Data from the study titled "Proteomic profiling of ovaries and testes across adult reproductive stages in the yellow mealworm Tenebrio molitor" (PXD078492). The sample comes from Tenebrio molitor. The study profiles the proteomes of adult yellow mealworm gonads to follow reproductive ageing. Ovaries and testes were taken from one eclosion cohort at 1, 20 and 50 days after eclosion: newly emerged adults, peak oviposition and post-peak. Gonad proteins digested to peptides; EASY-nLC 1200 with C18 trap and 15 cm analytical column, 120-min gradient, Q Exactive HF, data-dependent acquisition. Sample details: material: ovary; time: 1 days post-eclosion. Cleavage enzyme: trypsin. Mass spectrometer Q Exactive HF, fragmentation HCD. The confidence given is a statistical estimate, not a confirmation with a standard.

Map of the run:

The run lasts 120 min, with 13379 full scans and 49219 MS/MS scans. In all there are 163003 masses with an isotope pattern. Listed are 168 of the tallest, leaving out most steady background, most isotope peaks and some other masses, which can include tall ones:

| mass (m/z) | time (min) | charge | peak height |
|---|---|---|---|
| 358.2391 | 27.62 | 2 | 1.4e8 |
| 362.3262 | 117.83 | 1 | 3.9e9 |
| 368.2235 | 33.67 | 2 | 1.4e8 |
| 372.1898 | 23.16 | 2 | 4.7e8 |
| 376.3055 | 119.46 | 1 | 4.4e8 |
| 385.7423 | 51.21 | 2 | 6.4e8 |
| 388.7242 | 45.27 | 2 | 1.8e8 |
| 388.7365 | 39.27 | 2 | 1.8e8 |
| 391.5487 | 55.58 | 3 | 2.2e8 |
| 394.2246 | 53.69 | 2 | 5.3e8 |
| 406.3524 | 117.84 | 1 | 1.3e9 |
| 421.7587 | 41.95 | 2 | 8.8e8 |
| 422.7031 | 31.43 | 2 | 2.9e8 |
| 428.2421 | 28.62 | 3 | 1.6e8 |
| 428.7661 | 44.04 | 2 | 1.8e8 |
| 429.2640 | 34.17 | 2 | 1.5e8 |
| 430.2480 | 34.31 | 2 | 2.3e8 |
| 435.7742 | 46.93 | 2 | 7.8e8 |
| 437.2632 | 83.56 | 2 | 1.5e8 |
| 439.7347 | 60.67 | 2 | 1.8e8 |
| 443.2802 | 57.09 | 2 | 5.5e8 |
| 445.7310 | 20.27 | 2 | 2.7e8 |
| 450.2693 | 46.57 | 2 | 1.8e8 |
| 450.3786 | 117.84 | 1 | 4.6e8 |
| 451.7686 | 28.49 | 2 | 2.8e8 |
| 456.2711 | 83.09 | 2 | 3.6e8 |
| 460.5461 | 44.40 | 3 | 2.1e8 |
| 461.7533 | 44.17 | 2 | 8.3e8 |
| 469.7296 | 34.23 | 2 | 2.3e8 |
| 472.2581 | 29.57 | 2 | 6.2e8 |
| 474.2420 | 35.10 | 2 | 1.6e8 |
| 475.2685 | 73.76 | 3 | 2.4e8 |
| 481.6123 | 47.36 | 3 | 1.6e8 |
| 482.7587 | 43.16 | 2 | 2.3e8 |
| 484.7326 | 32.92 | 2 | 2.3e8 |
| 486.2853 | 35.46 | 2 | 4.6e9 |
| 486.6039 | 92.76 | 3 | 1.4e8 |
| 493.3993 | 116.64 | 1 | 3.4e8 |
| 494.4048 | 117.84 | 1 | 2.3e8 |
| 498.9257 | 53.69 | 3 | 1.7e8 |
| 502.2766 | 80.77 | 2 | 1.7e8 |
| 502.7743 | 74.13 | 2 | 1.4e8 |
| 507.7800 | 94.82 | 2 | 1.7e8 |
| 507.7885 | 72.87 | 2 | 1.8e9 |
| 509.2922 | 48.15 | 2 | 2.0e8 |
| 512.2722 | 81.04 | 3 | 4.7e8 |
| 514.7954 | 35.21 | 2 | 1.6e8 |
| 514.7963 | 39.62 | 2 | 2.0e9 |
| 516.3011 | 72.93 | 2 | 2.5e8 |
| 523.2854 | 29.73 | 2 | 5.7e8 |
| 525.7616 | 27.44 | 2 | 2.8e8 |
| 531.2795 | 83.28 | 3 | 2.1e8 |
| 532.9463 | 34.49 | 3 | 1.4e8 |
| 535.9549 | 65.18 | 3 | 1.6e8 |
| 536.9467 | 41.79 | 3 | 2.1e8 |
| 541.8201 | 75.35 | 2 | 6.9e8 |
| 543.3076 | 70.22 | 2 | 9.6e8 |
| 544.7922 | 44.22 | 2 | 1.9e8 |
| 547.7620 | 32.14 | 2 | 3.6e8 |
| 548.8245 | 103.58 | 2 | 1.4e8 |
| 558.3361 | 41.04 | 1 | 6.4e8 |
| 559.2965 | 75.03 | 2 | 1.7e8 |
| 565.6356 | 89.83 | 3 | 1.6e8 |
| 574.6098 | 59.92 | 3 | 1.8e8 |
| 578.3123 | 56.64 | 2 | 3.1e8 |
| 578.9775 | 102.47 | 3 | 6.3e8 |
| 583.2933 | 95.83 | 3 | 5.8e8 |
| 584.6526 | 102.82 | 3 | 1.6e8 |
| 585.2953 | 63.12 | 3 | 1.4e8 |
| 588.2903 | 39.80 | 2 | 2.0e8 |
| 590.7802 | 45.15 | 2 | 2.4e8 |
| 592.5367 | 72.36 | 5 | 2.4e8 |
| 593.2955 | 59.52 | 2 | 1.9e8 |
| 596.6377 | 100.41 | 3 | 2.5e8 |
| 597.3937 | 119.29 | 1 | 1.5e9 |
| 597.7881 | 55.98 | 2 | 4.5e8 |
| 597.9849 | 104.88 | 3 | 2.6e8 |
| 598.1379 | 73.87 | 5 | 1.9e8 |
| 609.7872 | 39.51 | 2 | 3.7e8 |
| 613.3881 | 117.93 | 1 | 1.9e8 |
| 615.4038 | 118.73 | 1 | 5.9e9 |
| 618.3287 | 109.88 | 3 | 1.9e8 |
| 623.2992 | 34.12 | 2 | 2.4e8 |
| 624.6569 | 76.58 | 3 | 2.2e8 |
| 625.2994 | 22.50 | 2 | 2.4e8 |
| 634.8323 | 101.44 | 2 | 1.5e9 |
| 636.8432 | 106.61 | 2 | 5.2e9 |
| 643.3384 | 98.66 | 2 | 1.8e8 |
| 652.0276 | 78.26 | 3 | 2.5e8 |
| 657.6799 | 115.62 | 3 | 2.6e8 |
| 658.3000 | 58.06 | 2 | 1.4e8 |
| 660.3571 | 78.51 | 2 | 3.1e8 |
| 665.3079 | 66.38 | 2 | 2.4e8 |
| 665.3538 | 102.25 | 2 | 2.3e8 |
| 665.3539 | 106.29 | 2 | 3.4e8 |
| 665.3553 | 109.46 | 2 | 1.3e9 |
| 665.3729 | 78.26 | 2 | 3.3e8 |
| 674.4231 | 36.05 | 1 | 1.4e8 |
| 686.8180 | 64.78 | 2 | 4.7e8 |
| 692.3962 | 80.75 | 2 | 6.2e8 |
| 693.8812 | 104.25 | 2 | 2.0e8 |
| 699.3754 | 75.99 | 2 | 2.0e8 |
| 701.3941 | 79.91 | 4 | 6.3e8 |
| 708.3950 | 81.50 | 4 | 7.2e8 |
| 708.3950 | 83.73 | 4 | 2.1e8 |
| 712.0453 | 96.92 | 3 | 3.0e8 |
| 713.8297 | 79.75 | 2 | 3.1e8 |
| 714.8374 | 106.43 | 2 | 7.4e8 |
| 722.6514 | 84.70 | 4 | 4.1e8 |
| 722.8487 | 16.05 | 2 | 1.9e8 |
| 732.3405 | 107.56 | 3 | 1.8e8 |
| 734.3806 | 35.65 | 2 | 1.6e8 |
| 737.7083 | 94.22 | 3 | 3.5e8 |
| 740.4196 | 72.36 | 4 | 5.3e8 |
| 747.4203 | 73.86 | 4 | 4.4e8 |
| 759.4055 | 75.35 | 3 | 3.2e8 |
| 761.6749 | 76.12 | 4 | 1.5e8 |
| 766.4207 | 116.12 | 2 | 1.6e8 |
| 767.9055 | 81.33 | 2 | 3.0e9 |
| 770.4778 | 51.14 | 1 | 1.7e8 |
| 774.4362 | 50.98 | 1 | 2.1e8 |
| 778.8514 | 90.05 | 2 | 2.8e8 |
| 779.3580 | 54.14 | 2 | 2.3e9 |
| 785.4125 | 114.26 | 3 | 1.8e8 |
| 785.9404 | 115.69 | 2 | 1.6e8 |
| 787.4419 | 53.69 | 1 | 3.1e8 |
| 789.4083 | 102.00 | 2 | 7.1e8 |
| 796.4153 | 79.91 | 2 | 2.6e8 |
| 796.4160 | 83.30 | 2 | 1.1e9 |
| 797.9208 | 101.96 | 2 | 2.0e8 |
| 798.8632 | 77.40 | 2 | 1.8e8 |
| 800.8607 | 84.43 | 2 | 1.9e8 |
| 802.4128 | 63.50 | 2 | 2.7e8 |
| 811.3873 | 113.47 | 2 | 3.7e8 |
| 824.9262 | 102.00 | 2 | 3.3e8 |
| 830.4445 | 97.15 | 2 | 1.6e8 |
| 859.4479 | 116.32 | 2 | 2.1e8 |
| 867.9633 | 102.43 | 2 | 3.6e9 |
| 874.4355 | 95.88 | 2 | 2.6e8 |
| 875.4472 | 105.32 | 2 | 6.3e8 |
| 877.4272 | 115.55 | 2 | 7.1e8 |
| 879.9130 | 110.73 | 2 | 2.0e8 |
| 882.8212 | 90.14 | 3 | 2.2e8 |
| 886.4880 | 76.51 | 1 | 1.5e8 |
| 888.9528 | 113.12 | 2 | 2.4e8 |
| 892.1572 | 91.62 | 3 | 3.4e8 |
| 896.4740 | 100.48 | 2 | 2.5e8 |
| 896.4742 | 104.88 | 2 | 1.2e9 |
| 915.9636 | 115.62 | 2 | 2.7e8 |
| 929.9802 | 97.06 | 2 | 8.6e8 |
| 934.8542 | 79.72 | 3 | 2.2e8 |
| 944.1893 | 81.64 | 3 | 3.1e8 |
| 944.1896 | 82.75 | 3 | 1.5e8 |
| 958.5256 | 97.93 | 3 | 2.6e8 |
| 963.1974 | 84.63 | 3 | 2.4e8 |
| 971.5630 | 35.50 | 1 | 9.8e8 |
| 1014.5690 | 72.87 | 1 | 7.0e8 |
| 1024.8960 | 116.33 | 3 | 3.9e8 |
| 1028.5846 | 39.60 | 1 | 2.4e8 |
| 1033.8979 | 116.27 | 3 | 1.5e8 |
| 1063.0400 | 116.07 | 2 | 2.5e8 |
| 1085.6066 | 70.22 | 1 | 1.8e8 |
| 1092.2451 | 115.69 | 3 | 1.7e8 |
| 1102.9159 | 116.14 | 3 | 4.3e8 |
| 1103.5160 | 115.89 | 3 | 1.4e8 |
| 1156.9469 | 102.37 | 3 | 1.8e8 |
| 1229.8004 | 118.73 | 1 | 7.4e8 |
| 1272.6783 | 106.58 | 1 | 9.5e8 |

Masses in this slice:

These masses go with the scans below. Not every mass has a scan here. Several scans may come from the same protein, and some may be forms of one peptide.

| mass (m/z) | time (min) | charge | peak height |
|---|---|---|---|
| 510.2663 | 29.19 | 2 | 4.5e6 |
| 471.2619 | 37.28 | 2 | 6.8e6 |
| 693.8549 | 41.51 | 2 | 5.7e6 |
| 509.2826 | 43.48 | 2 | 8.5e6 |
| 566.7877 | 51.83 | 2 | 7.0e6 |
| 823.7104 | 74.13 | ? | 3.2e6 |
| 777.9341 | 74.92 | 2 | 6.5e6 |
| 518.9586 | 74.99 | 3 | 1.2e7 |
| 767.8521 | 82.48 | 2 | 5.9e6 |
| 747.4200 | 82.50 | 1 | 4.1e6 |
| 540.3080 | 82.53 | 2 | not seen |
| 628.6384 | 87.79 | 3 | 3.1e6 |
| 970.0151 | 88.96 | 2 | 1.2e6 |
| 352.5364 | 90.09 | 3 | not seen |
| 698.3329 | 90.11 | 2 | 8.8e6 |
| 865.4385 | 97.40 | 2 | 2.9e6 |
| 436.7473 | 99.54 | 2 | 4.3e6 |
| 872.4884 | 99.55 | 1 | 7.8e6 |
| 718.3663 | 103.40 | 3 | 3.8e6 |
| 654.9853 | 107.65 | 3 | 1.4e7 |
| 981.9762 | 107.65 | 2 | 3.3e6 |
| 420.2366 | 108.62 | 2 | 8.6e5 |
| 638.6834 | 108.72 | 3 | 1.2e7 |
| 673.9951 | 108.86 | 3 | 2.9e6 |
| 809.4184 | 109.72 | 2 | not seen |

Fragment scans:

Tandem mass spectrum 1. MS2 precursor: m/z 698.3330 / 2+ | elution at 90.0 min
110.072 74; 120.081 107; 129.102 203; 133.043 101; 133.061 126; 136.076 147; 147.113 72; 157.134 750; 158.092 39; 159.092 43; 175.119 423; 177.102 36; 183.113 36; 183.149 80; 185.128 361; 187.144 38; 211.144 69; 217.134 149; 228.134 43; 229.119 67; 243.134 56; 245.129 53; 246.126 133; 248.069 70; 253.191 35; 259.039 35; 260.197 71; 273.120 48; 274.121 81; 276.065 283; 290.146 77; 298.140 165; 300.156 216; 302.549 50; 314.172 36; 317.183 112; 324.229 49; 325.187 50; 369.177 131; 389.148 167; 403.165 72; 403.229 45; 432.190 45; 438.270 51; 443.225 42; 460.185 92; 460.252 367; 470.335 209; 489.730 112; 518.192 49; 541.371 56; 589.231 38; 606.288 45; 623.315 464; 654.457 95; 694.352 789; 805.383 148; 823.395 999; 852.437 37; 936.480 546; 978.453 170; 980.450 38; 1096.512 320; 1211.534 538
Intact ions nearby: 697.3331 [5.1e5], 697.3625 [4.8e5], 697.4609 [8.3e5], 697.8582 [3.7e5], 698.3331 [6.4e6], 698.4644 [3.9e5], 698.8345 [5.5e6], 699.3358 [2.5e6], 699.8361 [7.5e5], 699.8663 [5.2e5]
Leading candidate: ALDC[+57.0215]LEAYGLDR, secure, 99%
Fragment matches:
175.119  y(1) +R
290.146  y(2) +D
403.229  y(3) +L
460.252  y(4) +G
623.315  y(5) +Y
694.352  y(6) +A
823.395  y(7) +E
936.480  y(8) +L
1096.512  y(9) +C[+57.0215]
1211.534  y(10) +D
185.128  b(2) +AL
300.156  b(3) +D
460.185  b(4) +C[+57.0215]
158.092  y(1)-NH3
273.120  y(2)-NH3
443.225  y(4)-NH3
606.288  y(5)-NH3
805.383  y(7)-H2O
157.134  a(2)
432.190  a(4)
229.119  int LD
243.134  int LE
246.126  int C[+57.0215]L-CO
248.069  int DC[+57.0215]-CO
274.121  int C[+57.0215]L
276.065  int DC[+57.0215]
314.172  int LEA
389.148  int LDC[+57.0215]
403.165  int C[+57.0215]LE
518.192  int DC[+57.0215]LE
133.043  imm C(cam)
136.076  imm Y

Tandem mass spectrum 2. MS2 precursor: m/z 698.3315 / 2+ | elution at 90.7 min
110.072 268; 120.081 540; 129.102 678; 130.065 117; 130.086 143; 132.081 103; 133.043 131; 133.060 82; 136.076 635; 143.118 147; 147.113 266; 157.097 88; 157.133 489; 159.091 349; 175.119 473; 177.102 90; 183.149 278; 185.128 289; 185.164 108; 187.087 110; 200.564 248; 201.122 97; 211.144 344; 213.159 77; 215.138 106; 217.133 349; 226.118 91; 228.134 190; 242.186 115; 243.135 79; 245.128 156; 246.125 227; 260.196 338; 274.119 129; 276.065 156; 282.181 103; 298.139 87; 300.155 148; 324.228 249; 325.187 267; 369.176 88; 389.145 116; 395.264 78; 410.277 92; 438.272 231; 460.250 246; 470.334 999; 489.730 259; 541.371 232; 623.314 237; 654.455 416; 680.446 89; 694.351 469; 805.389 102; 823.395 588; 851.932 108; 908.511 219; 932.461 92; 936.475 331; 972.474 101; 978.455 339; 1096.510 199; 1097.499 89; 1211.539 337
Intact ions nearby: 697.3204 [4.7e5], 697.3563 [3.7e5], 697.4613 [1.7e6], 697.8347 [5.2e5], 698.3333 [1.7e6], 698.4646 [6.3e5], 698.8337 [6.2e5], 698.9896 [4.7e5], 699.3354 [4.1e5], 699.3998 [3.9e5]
Same precursor as scan 1. Recurring here: scan 1's y(1), y(4), y(5), y(6), y(7), y(8), y(9) and y(10).
Leading candidate: ALDC[+57.0215]LEAYGLDR, secure, 99%
Fragment matches:
175.119  y(1) +R
460.250  y(4) +GLD
623.314  y(5) +Y
694.351  y(6) +A
823.395  y(7) +E
936.475  y(8) +L
1096.510  y(9) +C[+57.0215]
1211.539  y(10) +D
185.128  b(2) +AL
300.155  b(3) +D
805.389  y(7)-H2O
157.133  a(2)
133.043  imm C(cam)
136.076  imm Y

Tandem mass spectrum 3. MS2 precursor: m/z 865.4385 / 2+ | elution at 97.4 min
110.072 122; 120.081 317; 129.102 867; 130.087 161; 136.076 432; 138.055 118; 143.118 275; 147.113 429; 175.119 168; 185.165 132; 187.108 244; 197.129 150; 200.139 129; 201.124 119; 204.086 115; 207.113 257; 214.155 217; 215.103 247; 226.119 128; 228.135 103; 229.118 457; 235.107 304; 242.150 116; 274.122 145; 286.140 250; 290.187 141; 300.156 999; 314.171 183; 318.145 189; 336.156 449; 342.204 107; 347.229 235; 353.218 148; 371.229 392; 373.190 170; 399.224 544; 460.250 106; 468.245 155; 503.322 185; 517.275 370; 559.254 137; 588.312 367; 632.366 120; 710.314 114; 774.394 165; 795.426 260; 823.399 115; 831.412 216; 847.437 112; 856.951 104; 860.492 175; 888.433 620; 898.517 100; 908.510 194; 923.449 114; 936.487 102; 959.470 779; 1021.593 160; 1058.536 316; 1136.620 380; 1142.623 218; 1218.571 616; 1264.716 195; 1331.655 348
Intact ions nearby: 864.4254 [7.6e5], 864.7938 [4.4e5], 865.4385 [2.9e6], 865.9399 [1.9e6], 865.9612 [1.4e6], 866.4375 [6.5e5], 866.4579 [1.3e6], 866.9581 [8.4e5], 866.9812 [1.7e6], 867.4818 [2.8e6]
Leading candidate: LDAVIC[+57.0215]VAGGWAGGNAAK, secure, 99%
Fragment matches:
147.113  y(1) +K
460.250  y(5)
517.275  y(6) +G
588.312  y(7) +A
774.394  y(8) +W
831.412  y(9) +G
888.433  y(10) +G
959.470  y(11) +A
1058.536  y(12) +V
1218.571  y(13) +C[+57.0215]
1331.655  y(14) +I
229.118  b(2) +LD
300.156  b(3) +A
399.224  b(4) +V
129.102  y(1)-H2O
130.087  y(1)-NH3
200.139  y(2)-H2O
201.124  a(2)
371.229  a(4)
228.135  int VAG
274.122  int IC[+57.0215]
286.140  int DAV
373.190  int VIC[+57.0215]
Looks chimeric with: AYTMKDLLYEGVTVK/2 at m/z 865.96, with b(2) 235.107, b(3) 336.156, y(3) 347.229, y(5) 503.322, y(6) 632.366, b(6) 710.314, y(7) 795.426, b(7) 823.399, y(8) 908.510, b(8) 936.487, y(9) 1021.593, y(10) 1136.620, y(11) 1264.716

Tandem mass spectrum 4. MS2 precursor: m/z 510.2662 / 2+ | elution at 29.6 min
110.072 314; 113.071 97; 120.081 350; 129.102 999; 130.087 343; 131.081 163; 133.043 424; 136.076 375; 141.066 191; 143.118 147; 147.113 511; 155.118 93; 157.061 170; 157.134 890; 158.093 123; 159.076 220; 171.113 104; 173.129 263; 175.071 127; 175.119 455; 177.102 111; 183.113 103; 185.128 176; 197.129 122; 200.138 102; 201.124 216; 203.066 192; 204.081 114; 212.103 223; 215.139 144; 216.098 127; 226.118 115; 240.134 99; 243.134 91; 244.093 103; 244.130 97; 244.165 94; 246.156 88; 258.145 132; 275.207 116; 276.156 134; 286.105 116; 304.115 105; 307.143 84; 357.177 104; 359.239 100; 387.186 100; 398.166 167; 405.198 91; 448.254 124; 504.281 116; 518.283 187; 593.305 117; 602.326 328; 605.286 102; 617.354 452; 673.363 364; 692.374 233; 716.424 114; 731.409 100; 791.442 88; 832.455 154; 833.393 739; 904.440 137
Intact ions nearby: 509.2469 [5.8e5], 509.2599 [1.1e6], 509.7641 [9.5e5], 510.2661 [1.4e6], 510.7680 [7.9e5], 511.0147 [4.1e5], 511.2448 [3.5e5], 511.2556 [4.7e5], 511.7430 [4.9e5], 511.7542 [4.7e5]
Leading candidate: SLTAELEEK, probable, 90%
Fragment matches:
147.113  y(1) +K
276.156  y(2) +E
405.198  y(3) +E
518.283  y(4) +L
201.124  b(2) +SL
129.102  y(1)-H2O
130.087  y(1)-NH3
258.145  y(2)-H2O
387.186  y(3)-H2O
183.113  b(2)-H2O
173.129  a(2)

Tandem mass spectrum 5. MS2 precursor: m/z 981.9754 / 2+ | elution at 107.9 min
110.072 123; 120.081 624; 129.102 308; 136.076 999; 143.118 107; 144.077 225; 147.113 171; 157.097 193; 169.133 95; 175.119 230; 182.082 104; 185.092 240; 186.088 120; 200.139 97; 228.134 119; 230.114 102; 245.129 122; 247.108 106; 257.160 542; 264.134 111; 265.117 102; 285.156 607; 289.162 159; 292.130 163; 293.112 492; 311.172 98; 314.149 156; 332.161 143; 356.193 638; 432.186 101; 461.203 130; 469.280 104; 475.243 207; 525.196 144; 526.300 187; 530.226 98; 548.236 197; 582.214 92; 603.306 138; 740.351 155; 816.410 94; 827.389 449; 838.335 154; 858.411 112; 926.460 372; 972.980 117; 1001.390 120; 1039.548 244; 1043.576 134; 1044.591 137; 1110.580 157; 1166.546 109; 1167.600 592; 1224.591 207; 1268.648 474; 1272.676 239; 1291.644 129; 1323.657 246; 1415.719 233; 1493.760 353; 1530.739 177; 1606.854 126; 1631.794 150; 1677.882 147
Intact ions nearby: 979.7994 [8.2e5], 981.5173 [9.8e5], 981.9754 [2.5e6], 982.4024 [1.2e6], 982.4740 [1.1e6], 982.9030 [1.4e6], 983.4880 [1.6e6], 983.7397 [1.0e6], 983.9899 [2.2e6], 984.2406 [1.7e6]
Leading candidate: SPFTDFTGAIVSHQWGGR, secure, 99%
Fragment matches:
175.119  y(1) +R
289.162  y(3) +GG
475.243  y(4) +W
603.306  y(5) +Q
827.389  y(7) +SH
926.460  y(8) +V
1039.548  y(9) +I
1110.580  y(10) +A
1167.600  y(11) +G
1268.648  y(12) +T
1415.719  y(13) +F
1530.739  y(14) +D
1631.794  y(15) +T
185.092  b(2) +SP
332.161  b(3) +F
548.236  b(5) +TD
314.149  b(3)-H2O
530.226  b(5)-H2O
157.097  a(2)
972.980  prec-H2O++
230.114  int TGA
245.129  int PF
461.203  int PFTD
110.072  imm H
120.081  imm F

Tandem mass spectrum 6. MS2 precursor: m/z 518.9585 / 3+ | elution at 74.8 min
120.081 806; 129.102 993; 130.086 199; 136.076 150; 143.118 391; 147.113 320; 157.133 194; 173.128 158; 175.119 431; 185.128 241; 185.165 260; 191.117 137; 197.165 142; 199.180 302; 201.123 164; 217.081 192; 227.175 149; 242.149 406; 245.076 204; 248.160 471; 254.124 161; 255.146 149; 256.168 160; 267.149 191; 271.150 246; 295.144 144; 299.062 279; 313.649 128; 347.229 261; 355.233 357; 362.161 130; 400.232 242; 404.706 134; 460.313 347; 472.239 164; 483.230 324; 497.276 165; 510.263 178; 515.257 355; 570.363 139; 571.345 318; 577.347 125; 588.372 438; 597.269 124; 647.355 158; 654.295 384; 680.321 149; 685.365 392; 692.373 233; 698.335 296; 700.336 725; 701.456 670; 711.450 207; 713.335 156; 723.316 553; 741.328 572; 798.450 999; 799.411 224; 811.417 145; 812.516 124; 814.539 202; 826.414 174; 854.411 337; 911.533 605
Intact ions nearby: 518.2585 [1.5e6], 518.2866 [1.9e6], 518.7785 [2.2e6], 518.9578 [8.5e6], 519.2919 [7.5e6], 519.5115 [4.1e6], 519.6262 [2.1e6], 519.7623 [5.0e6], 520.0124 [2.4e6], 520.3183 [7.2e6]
Leading candidate: NRPDNGSLLQLVTK, secure, 99%
Fragment matches:
147.113  y(1) +K
248.160  y(2) +T
347.229  y(3) +V
460.313  y(4) +L
588.372  y(5) +Q
701.456  y(6) +L
814.539  y(7) +L
271.150  b(2) +NR
483.230  b(4) +PD
597.269  b(5) +N
654.295  b(6) +G
741.328  b(7) +S
854.411  b(8) +L
129.102  y(1)-H2O
130.086  y(1)-NH3
570.363  y(5)-H2O
571.345  y(5)-NH3
254.124  b(2)-NH3
723.316  b(7)-H2O
362.161  b(7)-H2O++
713.335  a(7)
826.414  a(8)
355.233  int LLQ

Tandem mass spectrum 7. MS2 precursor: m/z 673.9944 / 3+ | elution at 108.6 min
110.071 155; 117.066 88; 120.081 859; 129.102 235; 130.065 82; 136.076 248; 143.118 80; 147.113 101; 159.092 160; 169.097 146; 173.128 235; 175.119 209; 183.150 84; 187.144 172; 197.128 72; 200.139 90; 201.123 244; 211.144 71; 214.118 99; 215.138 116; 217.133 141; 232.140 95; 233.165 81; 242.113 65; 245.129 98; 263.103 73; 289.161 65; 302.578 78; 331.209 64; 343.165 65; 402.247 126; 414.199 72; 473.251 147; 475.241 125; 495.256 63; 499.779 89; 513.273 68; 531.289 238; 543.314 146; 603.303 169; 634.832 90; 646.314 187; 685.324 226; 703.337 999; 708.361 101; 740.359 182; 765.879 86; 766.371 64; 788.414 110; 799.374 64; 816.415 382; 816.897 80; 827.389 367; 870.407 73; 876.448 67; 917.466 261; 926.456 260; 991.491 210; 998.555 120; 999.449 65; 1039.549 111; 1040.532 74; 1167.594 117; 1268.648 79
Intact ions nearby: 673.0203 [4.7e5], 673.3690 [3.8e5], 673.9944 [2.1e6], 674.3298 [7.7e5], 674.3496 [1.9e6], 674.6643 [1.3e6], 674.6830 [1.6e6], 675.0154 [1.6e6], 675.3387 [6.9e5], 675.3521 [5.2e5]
Relative to scan 5, this peptide measures about 57.03 Da heavier. Recurring here: that scan's y(3), y(4), y(5), y(7), y(8), y(9), y(11) and y(12). Moved by the same mass: scan 5's b(2) to 242.113.
Leading candidate: [+57.0215]-SPFTDFTGAIVSHQWGGR, favoured, 70%
Fragment matches:
175.119  y(1) +R
232.140  y(2) +G
289.161  y(3) +G
475.241  y(4) +W
603.303  y(5) +Q
740.359  y(6) +H
827.389  y(7) +S
414.199  y(7)++
926.456  y(8) +V
1039.549  y(9) +I
1167.594  y(11) +GA
1268.648  y(12) +T
634.832  y(12)++
708.361  y(13)++ +F
765.879  y(14)++ +D
242.113  b(2) +[+57.0215]-SP
117.066  a(1)
214.118  a(2)
110.071  imm H
120.081  imm F
159.092  imm W

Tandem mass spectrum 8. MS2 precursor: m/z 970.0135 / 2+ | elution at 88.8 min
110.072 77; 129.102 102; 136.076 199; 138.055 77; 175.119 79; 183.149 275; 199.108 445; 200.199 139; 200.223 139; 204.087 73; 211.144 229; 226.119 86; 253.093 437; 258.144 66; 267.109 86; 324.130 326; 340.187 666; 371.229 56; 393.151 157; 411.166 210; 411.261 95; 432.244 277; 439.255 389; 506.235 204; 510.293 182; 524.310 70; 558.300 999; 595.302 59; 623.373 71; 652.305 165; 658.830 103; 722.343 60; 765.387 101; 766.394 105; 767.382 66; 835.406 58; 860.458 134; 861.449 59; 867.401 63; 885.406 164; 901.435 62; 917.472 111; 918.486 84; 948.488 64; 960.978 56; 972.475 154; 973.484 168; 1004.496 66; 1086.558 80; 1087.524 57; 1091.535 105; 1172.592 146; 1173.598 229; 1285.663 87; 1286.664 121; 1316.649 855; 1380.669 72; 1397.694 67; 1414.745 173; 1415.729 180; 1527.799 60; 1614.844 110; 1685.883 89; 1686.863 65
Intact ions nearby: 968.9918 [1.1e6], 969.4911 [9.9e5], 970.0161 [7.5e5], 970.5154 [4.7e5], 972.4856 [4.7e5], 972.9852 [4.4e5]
Leading candidate: AIPIEVPQSSGPPAYPTSK, probable, 90%
Fragment matches:
432.244  y(4)
595.302  y(5) +Y
860.458  y(8) +PPA
917.472  y(9) +G
1004.496  y(10) +S
1091.535  y(11) +S
1316.649  y(13) +PQ
658.830  y(13)++
1415.729  y(14) +V
524.310  b(5)
623.373  b(6) +V
129.102  y(1)-H2O
1397.694  y(14)-H2O
918.486  b(9)-NH3
340.187  int PIE
439.255  int PIEV
136.076  imm Y
Looks chimeric with: DHASIQLSIAEVDPQTGR/2 at m/z 968.99, with y(1) 175.119, b(2) 253.093, b(3) 324.130, y(5) 558.300, b(6) 652.305, b(7) 765.387, y(8) 901.435, y(9) 972.475, y(11) 1172.592

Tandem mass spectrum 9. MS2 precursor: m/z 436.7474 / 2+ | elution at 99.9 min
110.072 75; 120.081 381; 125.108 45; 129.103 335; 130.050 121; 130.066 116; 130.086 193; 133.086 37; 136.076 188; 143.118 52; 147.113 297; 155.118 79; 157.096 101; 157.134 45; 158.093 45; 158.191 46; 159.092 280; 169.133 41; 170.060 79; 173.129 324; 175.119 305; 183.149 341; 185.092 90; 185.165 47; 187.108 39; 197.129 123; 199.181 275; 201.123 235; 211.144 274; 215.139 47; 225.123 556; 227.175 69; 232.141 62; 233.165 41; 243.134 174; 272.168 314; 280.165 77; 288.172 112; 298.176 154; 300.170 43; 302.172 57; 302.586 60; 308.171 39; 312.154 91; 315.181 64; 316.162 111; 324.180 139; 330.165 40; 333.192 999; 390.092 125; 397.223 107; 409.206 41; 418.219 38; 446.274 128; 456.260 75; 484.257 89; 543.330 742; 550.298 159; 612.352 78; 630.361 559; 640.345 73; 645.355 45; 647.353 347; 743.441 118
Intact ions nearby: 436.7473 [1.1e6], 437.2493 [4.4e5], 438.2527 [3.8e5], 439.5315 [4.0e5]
Leading candidate: [+42.0106]-SLSPIWK, probable, 95%
Fragment matches:
147.113  y(1) +K
333.192  y(2) +W
446.274  y(3) +I
543.330  y(4) +P
272.168  y(4)++
630.361  y(5) +S
743.441  y(6) +L
130.050  b(1) +[+42.0106]-S
243.134  b(2) +L
330.165  b(3) +S
129.103  y(1)-H2O
130.086  y(1)-NH3
315.181  y(2)-H2O
316.162  y(2)-NH3
612.352  y(5)-H2O
225.123  b(2)-H2O
312.154  b(3)-H2O
409.206  b(4)-H2O
215.139  a(2)
302.172  a(3)
157.096  int SP-CO
173.129  int LS-CO
183.149  int PI-CO
185.092  int SP
201.123  int LS
211.144  int PI
280.165  int LSP-H2O
298.176  int LSP
300.170  int IW
397.223  int PIW
484.257  int SPIW
159.092  imm W

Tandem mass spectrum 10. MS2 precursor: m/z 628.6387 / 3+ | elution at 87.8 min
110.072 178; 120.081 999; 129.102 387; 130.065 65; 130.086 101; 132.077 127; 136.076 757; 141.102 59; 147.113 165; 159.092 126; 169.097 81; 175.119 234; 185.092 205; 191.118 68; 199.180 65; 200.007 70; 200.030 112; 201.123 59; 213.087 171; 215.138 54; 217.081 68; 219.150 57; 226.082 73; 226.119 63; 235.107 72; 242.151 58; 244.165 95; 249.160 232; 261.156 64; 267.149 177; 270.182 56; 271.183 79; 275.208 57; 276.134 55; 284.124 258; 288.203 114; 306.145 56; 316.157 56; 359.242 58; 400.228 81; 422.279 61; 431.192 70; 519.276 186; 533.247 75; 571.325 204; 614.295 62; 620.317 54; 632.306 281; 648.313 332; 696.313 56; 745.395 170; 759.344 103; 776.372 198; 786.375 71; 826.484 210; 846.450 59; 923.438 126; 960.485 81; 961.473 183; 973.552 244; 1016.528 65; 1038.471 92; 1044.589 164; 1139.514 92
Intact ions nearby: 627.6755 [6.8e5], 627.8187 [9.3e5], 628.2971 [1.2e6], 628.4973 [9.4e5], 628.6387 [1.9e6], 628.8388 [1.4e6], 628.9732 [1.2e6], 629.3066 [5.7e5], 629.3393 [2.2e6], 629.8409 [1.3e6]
Leading candidate: KC[+57.0215]ETLITDFQEC[+57.0215]ALR, secure, 99%
Fragment matches:
175.119  y(1) +R
288.203  y(2) +L
359.242  y(3) +A
519.276  y(4) +C[+57.0215]
648.313  y(5) +E
776.372  y(6) +Q
923.438  y(7) +F
1038.471  y(8) +D
1139.514  y(9) +T
632.306  b(5)
745.395  b(6) +I
846.450  b(7) +T
961.473  b(8) +D
759.344  y(6)-NH3
614.295  b(5)-H2O
120.081  imm F

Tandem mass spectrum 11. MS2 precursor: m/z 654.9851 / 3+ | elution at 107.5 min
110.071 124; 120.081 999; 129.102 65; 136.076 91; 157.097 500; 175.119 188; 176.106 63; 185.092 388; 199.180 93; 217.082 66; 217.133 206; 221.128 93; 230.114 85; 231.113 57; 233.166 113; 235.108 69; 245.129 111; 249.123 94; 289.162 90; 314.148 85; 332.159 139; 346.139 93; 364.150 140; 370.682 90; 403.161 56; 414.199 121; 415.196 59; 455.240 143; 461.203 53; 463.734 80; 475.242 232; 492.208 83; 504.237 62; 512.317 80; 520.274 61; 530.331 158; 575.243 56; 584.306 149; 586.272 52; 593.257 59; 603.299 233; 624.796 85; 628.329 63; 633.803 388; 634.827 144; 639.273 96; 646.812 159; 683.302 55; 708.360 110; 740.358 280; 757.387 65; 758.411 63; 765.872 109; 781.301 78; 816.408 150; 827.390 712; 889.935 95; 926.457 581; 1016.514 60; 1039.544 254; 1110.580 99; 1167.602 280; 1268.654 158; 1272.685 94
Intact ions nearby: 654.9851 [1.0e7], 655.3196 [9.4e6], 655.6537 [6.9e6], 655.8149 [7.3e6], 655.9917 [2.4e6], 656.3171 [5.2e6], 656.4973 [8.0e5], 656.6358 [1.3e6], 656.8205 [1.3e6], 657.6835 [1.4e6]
The same neutral mass as scan 5, in a different charge state and at about the same time. Recurring here: that scan's y(4), y(5), y(7), y(8), y(9), y(10), y(11) and y(12).
Leading candidate: SPFTDFTGAIVSHQWGGR, secure, 99%
Fragment matches:
175.119  y(1) +R
289.162  y(3) +GG
475.242  y(4) +W
603.299  y(5) +Q
740.358  y(6) +H
370.682  y(6)++
827.390  y(7) +S
414.199  y(7)++
926.457  y(8) +V
463.734  y(8)++
1039.544  y(9) +I
520.274  y(9)++
1110.580  y(10) +A
1167.602  y(11) +G
584.306  y(11)++
1268.654  y(12) +T
634.827  y(12)++
708.360  y(13)++ +F
765.872  y(14)++ +D
816.408  y(15)++ +T
889.935  y(16)++ +F
185.092  b(2) +SP
332.159  b(3) +F
586.272  y(5)-NH3
314.148  b(3)-H2O
415.196  b(4)-H2O
157.097  a(2)
217.082  int TD
217.133  int PF-CO
221.128  int FT-CO
230.114  int TGA
231.113  int FT-H2O
245.129  int PF
249.123  int FT
346.139  int FTD-H2O
364.150  int FTD
461.203  int PFTD
110.071  imm H
120.081  imm F

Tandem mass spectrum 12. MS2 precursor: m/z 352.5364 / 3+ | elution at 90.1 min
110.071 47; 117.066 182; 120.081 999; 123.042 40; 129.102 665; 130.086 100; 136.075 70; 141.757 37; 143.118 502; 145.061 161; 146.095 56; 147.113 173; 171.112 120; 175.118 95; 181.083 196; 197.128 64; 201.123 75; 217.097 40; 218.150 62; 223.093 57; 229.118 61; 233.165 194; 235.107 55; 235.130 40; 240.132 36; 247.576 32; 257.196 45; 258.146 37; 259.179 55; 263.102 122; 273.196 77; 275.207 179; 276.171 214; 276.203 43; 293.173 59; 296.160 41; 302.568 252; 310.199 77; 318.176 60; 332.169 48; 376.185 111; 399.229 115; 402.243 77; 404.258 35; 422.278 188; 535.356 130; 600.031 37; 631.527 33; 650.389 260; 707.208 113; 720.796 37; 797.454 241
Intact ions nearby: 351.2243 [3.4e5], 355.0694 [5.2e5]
Leading candidate: SGLFDIFKK picked at isotope +1, secure, 99%
Fragment matches:
147.113  y(1) +K
275.207  y(2) +K
422.278  y(3) +F
535.356  y(4) +I
650.389  y(5) +D
797.454  y(6) +F
399.229  y(6)++
145.061  b(2) +SG
258.146  b(3) +L
129.102  y(1)-H2O
130.086  y(1)-NH3
257.196  y(2)-H2O
240.132  b(3)-H2O
117.066  a(2)
143.118  int GL-CO
171.112  int GL
201.123  int DI-CO
229.118  int DI
235.107  int FD-CO
263.102  int FD
276.171  int FK
376.185  int LFD
120.081  imm F

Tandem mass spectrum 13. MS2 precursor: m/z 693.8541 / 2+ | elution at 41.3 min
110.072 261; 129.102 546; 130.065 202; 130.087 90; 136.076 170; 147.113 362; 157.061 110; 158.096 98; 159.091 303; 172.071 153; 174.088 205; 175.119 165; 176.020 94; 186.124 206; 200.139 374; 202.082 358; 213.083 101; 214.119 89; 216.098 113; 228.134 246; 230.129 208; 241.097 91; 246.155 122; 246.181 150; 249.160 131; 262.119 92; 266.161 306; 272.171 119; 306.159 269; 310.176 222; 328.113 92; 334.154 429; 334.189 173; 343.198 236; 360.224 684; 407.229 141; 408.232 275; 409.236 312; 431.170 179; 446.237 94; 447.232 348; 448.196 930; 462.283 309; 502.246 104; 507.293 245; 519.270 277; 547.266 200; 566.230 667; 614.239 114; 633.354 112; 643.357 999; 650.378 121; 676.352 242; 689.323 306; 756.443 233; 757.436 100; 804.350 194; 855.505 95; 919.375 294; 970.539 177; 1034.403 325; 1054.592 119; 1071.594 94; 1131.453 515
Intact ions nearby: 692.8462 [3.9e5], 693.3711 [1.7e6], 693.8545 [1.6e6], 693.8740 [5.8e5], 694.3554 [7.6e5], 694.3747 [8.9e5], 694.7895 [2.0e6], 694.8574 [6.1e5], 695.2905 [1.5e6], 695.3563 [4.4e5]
Leading candidate: NSNTDVIPVHKY, secure, 99%
Fragment matches:
310.176  y(2) +KY
447.232  y(3) +H
643.357  y(5) +PV
756.443  y(6) +I
855.505  y(7) +V
970.539  y(8) +D
1071.594  y(9) +T
202.082  b(2) +NS
614.239  b(6)-NH3
174.088  a(2)
334.189  int PVH
462.283  int PVHK
110.072  imm H
136.076  imm Y

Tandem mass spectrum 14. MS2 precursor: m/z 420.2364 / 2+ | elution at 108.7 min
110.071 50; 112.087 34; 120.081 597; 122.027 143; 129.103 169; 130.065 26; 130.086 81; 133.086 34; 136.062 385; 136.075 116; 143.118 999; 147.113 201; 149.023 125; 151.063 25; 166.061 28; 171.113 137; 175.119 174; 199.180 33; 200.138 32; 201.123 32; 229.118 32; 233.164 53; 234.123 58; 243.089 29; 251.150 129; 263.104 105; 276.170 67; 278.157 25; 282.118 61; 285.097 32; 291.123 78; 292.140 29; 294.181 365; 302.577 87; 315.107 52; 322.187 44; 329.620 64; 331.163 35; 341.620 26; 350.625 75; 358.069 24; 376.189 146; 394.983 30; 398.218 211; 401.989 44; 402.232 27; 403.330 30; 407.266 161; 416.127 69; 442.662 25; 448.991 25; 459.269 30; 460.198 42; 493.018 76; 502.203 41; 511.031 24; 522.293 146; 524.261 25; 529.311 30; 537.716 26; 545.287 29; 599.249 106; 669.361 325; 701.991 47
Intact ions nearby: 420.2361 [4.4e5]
Leading candidate: GLFDIFK, secure, 98%
Fragment matches:
147.113  y(1) +K
294.181  y(2) +F
407.266  y(3) +I
522.293  y(4) +D
669.361  y(5) +F
171.113  b(2) +GL
129.103  y(1)-H2O
130.086  y(1)-NH3
276.170  y(2)-H2O
143.118  a(2)
201.123  int DI-CO
229.118  int DI
263.104  int FD
376.189  int LFD
120.081  imm F

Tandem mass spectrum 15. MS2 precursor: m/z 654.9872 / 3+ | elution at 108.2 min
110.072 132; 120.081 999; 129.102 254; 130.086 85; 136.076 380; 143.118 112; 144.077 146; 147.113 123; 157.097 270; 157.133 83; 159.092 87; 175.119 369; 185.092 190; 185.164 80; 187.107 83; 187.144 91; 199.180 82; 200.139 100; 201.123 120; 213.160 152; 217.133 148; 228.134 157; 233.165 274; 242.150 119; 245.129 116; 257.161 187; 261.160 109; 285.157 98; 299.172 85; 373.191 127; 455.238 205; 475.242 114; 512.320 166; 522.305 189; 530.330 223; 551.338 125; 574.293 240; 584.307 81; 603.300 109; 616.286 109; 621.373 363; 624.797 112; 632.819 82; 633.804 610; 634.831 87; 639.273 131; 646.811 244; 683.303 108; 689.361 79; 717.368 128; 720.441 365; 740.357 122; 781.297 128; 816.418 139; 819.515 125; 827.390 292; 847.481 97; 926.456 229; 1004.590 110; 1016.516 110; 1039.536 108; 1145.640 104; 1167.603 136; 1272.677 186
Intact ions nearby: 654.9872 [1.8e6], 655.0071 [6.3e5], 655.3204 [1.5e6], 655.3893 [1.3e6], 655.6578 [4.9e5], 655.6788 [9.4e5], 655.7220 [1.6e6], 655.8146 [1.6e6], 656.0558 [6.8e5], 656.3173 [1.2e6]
Same neutral mass as scan 5, at another charge and at about the same time. Recurring here: that scan's b(2), y(1), y(4), y(5), y(7), y(8), y(9) and y(11).
Leading candidate: SPFTDFTGAIVSHQWGGR, secure, 99%
Fragment matches:
175.119  y(1) +R
475.242  y(4) +WGG
603.300  y(5) +Q
740.357  y(6) +H
827.390  y(7) +S
926.456  y(8) +V
1039.536  y(9) +I
1167.603  y(11) +GA
584.307  y(11)++
634.831  y(12)++ +T
185.092  b(2) +SP
157.097  a(2)
242.150  int GAI
110.072  imm H
120.081  imm F
159.092  imm W
Looks chimeric with: LALQHNLGLGGAVVVALYR/3 at m/z 655.39, with y(4) 522.305, y(5) 621.373, y(6) 720.441, b(8) 847.481, y(10) 1004.590, b(12) 1145.640

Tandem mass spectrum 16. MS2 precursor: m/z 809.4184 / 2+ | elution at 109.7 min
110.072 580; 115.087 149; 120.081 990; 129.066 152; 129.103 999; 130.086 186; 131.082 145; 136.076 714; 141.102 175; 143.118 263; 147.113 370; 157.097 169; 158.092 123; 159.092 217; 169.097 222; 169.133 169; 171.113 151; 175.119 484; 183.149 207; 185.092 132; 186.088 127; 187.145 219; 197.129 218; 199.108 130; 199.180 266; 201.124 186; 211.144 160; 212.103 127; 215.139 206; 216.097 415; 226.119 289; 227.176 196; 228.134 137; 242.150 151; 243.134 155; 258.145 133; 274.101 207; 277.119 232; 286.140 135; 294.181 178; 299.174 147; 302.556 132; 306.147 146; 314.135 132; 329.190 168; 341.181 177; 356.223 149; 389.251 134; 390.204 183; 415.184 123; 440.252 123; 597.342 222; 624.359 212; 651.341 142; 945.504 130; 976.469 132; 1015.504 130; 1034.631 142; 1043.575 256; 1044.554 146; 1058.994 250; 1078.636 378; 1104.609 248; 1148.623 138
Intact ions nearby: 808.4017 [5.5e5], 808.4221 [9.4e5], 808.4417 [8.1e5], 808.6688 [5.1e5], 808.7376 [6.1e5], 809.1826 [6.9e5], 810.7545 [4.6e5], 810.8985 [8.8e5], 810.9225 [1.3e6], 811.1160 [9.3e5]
Leading candidate: no peptide assigned

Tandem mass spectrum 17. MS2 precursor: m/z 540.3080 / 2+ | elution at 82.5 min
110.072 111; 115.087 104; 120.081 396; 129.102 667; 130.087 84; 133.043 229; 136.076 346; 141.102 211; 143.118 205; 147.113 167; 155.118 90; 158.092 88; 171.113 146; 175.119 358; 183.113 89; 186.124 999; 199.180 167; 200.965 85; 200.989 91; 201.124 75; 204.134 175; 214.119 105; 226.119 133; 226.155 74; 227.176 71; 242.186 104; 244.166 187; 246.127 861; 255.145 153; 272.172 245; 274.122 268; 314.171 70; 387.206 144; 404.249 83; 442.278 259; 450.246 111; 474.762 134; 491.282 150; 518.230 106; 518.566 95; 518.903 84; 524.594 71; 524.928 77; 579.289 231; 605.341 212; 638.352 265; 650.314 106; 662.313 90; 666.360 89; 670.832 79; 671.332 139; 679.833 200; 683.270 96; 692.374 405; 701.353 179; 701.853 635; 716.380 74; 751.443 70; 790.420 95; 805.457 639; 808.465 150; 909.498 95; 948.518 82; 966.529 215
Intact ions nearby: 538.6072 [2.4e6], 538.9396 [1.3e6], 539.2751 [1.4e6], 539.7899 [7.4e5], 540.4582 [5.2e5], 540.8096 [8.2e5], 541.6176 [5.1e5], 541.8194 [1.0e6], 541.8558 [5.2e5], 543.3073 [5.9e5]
Leading candidate: IGTGLFSSLGK, secure, 99%
Fragment matches:
147.113  y(1) +K
204.134  y(2) +G
404.249  y(4) +SL
491.282  y(5) +S
638.352  y(6) +F
751.443  y(7) +L
808.465  y(8) +G
909.498  y(9) +T
966.529  y(10) +G
171.113  b(2) +IG
129.102  y(1)-H2O
130.087  y(1)-NH3
186.124  y(2)-H2O
948.518  y(10)-H2O
474.762  y(10)-H2O++
143.118  a(2)
244.166  a(3)
120.081  imm F

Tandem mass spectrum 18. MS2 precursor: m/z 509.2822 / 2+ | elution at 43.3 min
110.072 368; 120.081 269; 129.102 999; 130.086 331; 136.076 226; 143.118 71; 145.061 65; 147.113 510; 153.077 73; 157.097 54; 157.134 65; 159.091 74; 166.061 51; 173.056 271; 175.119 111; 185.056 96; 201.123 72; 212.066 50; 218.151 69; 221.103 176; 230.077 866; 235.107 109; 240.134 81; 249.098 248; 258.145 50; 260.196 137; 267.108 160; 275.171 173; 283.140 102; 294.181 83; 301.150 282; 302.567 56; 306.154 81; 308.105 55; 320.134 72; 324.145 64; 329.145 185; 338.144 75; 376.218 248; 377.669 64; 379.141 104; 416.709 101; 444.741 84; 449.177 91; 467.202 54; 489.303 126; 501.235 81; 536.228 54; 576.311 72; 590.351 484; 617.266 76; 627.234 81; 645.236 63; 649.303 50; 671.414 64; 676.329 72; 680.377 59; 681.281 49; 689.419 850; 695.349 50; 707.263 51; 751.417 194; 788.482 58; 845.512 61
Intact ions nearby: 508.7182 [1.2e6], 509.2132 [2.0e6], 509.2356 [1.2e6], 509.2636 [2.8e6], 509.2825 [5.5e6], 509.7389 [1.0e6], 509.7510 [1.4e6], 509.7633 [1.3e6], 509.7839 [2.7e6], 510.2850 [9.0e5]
Leading candidate: DGGVVTLTGAK, secure, 99%
Fragment matches:
147.113  y(1) +K
218.151  y(2) +A
275.171  y(3) +G
376.218  y(4) +T
489.303  y(5) +L
590.351  y(6) +T
689.419  y(7) +V
788.482  y(8) +V
845.512  y(9) +G
173.056  b(2) +DG
230.077  b(3) +G
329.145  b(4) +V
129.102  y(1)-H2O
130.086  y(1)-NH3
201.123  y(2)-NH3
258.145  y(3)-NH3
671.414  y(7)-H2O
212.066  b(3)-H2O
145.061  a(2)
301.150  a(4)
157.097  int GV

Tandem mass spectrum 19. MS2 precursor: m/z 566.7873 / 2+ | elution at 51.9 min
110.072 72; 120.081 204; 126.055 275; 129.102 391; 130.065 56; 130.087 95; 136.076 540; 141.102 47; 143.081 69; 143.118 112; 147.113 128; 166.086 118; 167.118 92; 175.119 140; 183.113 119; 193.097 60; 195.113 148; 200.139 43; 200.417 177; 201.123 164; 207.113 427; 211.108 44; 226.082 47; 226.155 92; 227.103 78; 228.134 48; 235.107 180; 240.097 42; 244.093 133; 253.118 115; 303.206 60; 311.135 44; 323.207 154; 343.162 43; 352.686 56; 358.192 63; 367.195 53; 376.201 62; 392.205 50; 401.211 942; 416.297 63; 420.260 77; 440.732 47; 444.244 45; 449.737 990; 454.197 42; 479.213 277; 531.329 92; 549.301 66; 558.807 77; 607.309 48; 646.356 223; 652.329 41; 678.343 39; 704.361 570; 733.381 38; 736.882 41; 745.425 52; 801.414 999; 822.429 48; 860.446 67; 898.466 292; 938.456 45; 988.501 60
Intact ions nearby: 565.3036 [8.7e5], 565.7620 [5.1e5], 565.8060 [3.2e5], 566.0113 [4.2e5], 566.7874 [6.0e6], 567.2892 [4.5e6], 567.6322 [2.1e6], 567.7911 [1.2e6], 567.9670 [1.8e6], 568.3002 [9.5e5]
Leading candidate: YAPPPKPESF, secure, 98%
Fragment matches:
166.086  y(1) +F
253.118  y(2) +S
479.213  y(4) +PE
607.309  y(5) +K
704.361  y(6) +P
352.686  y(6)++
801.414  y(7) +P
401.211  y(7)++
898.466  y(8) +P
449.737  y(8)++
235.107  b(2) +YA
440.732  b(8)++
392.205  y(7)-H2O++
207.113  a(2)
167.118  int PP-CO
195.113  int PP
226.155  int PK
227.103  int PE
323.207  int PPK
420.260  int PPPK
549.301  int PPKPE
120.081  imm F
136.076  imm Y
Looks chimeric with: EVDQIKQDVDDLKR/3 at m/z 567.63, with y(1) 175.119, y(3) 416.297, y(4) 531.329, y(5) 646.356, y(6) 745.425, y(7) 860.446, y(8) 988.501

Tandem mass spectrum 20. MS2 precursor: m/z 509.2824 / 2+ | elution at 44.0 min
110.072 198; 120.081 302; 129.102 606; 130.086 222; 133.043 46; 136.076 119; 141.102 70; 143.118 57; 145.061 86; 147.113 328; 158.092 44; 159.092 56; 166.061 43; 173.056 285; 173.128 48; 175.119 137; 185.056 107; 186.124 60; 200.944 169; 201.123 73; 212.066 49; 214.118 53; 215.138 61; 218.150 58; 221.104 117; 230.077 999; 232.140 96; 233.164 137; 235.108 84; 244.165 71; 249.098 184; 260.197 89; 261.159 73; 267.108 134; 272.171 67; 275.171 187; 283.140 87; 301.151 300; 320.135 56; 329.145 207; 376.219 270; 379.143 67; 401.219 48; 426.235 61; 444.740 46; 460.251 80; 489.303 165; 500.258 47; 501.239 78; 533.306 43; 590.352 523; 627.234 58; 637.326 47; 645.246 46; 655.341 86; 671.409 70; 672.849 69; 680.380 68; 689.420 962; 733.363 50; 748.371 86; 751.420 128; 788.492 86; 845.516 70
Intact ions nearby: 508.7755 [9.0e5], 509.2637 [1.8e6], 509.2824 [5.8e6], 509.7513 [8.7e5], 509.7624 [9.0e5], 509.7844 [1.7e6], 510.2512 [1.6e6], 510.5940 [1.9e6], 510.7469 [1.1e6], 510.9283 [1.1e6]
The same precursor as scan 18. Recurring here: scan 18's y(2), y(3), y(4), y(5), y(6), y(7), y(8) and y(9).
Leading candidate: DGGVVTLTGAK, secure, 99%
Fragment matches:
147.113  y(1) +K
218.150  y(2) +A
275.171  y(3) +G
376.219  y(4) +T
489.303  y(5) +L
590.352  y(6) +T
689.420  y(7) +V
788.492  y(8) +V
845.516  y(9) +G
173.056  b(2) +DG
230.077  b(3) +G
329.145  b(4) +V
129.102  y(1)-H2O
130.086  y(1)-NH3
201.123  y(2)-NH3
671.409  y(7)-H2O
212.066  b(3)-H2O
145.061  a(2)
301.151  a(4)
214.118  int GGV
215.138  int TL

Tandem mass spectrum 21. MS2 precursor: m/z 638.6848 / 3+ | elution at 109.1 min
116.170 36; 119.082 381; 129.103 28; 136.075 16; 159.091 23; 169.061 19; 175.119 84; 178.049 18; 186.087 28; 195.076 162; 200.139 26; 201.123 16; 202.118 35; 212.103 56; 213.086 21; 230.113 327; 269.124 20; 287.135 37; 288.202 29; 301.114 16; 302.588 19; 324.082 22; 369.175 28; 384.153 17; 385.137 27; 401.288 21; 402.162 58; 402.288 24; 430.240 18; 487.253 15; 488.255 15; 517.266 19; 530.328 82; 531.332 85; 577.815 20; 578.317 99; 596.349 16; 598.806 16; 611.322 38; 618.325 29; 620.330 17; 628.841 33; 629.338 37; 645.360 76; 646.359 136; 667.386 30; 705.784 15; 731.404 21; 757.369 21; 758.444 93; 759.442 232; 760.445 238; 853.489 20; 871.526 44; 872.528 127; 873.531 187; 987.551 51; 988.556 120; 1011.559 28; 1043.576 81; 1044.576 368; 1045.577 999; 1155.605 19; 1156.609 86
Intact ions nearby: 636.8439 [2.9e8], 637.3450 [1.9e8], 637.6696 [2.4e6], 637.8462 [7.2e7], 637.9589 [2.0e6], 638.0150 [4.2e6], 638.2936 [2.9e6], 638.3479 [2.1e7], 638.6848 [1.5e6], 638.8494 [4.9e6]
Leading candidate: QSVWSSLISASVAAQHLK picked at isotope +2, uncertain, 60%
Fragment matches:
596.349  y(5)
667.386  y(6) +A
853.489  y(8) +SV
1011.559  y(10) +SA
129.103  y(1)-H2O
159.091  imm W

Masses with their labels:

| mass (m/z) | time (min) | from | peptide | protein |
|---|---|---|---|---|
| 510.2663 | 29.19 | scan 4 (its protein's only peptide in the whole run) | SLTAELEEK | Cilia- and flagella-associated protein 157 (A0A8J6HFK4) (rests on one peptide) |
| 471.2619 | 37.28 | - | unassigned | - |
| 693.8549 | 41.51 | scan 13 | NSNTDVIPVHKY | Dihydropteridine reductase (A0A8J6HT89) |
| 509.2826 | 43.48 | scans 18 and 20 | DGGVVTLTGAK | Dihydropteridine reductase (A0A8J6HT89) |
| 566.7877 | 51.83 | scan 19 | YAPPPKPESF | Complex I-15 kDa (A0A8J6LM64) |
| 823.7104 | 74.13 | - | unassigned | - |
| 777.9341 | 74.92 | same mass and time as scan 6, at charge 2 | NRPDNGSLLQLVTK | Dihydropteridine reductase (A0A8J6HT89) |
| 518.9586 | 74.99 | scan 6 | NRPDNGSLLQLVTK | Dihydropteridine reductase (A0A8J6HT89) |
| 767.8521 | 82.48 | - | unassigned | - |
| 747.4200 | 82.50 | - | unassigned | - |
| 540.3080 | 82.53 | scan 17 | IGTGLFSSLGK | Uncharacterized protein (A0A8J6LCK5) |
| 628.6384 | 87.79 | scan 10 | KC[+57.0215]ETLITDFQEC[+57.0215]ALR | Complex I-15 kDa (A0A8J6LM64) |
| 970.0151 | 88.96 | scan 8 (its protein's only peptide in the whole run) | AIPIEVPQSSGPPAYPTSK | Major facilitator superfamily (MFS) profile domain-containing protein (A0A8J6H2K4) (rests on one peptide) |
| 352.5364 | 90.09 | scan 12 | SGLFDIFKK picked at isotope +1 | Uncharacterized protein (A0A8J6LCK5) |
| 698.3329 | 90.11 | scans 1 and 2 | ALDC[+57.0215]LEAYGLDR | Complex I-15 kDa (A0A8J6LM64) |
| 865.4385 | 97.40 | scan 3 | LDAVIC[+57.0215]VAGGWAGGNAAK | Dihydropteridine reductase (A0A8J6HT89) |
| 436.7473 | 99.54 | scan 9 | [+42.0106]-SLSPIWK | Complex I-15 kDa (A0A8J6LM64) |
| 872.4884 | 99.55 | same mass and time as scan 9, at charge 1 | [+42.0106]-SLSPIWK | Complex I-15 kDa (A0A8J6LM64) |
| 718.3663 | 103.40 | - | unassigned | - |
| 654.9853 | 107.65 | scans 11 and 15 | SPFTDFTGAIVSHQWGGR | Complex I-15 kDa (A0A8J6LM64) |
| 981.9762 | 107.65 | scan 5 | SPFTDFTGAIVSHQWGGR | Complex I-15 kDa (A0A8J6LM64) |
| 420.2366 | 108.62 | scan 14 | GLFDIFK | Uncharacterized protein (A0A8J6LCK5) |
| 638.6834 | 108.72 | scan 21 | QSVWSSLISASVAAQHLK picked at isotope +2 (uncertain) | Dihydropteridine reductase (A0A8J6HT89), if the peptide is right |
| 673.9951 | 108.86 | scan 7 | [+57.0215]-SPFTDFTGAIVSHQWGGR (uncertain) | Complex I-15 kDa (A0A8J6LM64), if the peptide is right |
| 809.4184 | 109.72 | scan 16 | unassigned | - |

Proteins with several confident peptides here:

- Scans 1, 2, 5, 9, 10, 11, 15 and 19: 5 peptides of Complex I-15 kDa (GEV33_004995, A0A8J6LM64). These scans cover residues 2-26, 34-45, 49-63 and 92-101 of its 101 residues. Scan 7 may belong here too.
- Scans 3, 6, 13, 18 and 20: 4 peptides of Dihydropteridine reductase (GEV33_002546, A0A8J6HT89). These scans cover residues 563-580, 610-620 and 702-727 of its 727 residues. Scan 21 may belong here too.
- Scans 12, 14 and 17: 3 peptides of Uncharacterized protein (GEV33_007206, A0A8J6LCK5). These scans cover residues 3101-3107, 3335-3343 and 4834-4844 of its 5690 residues.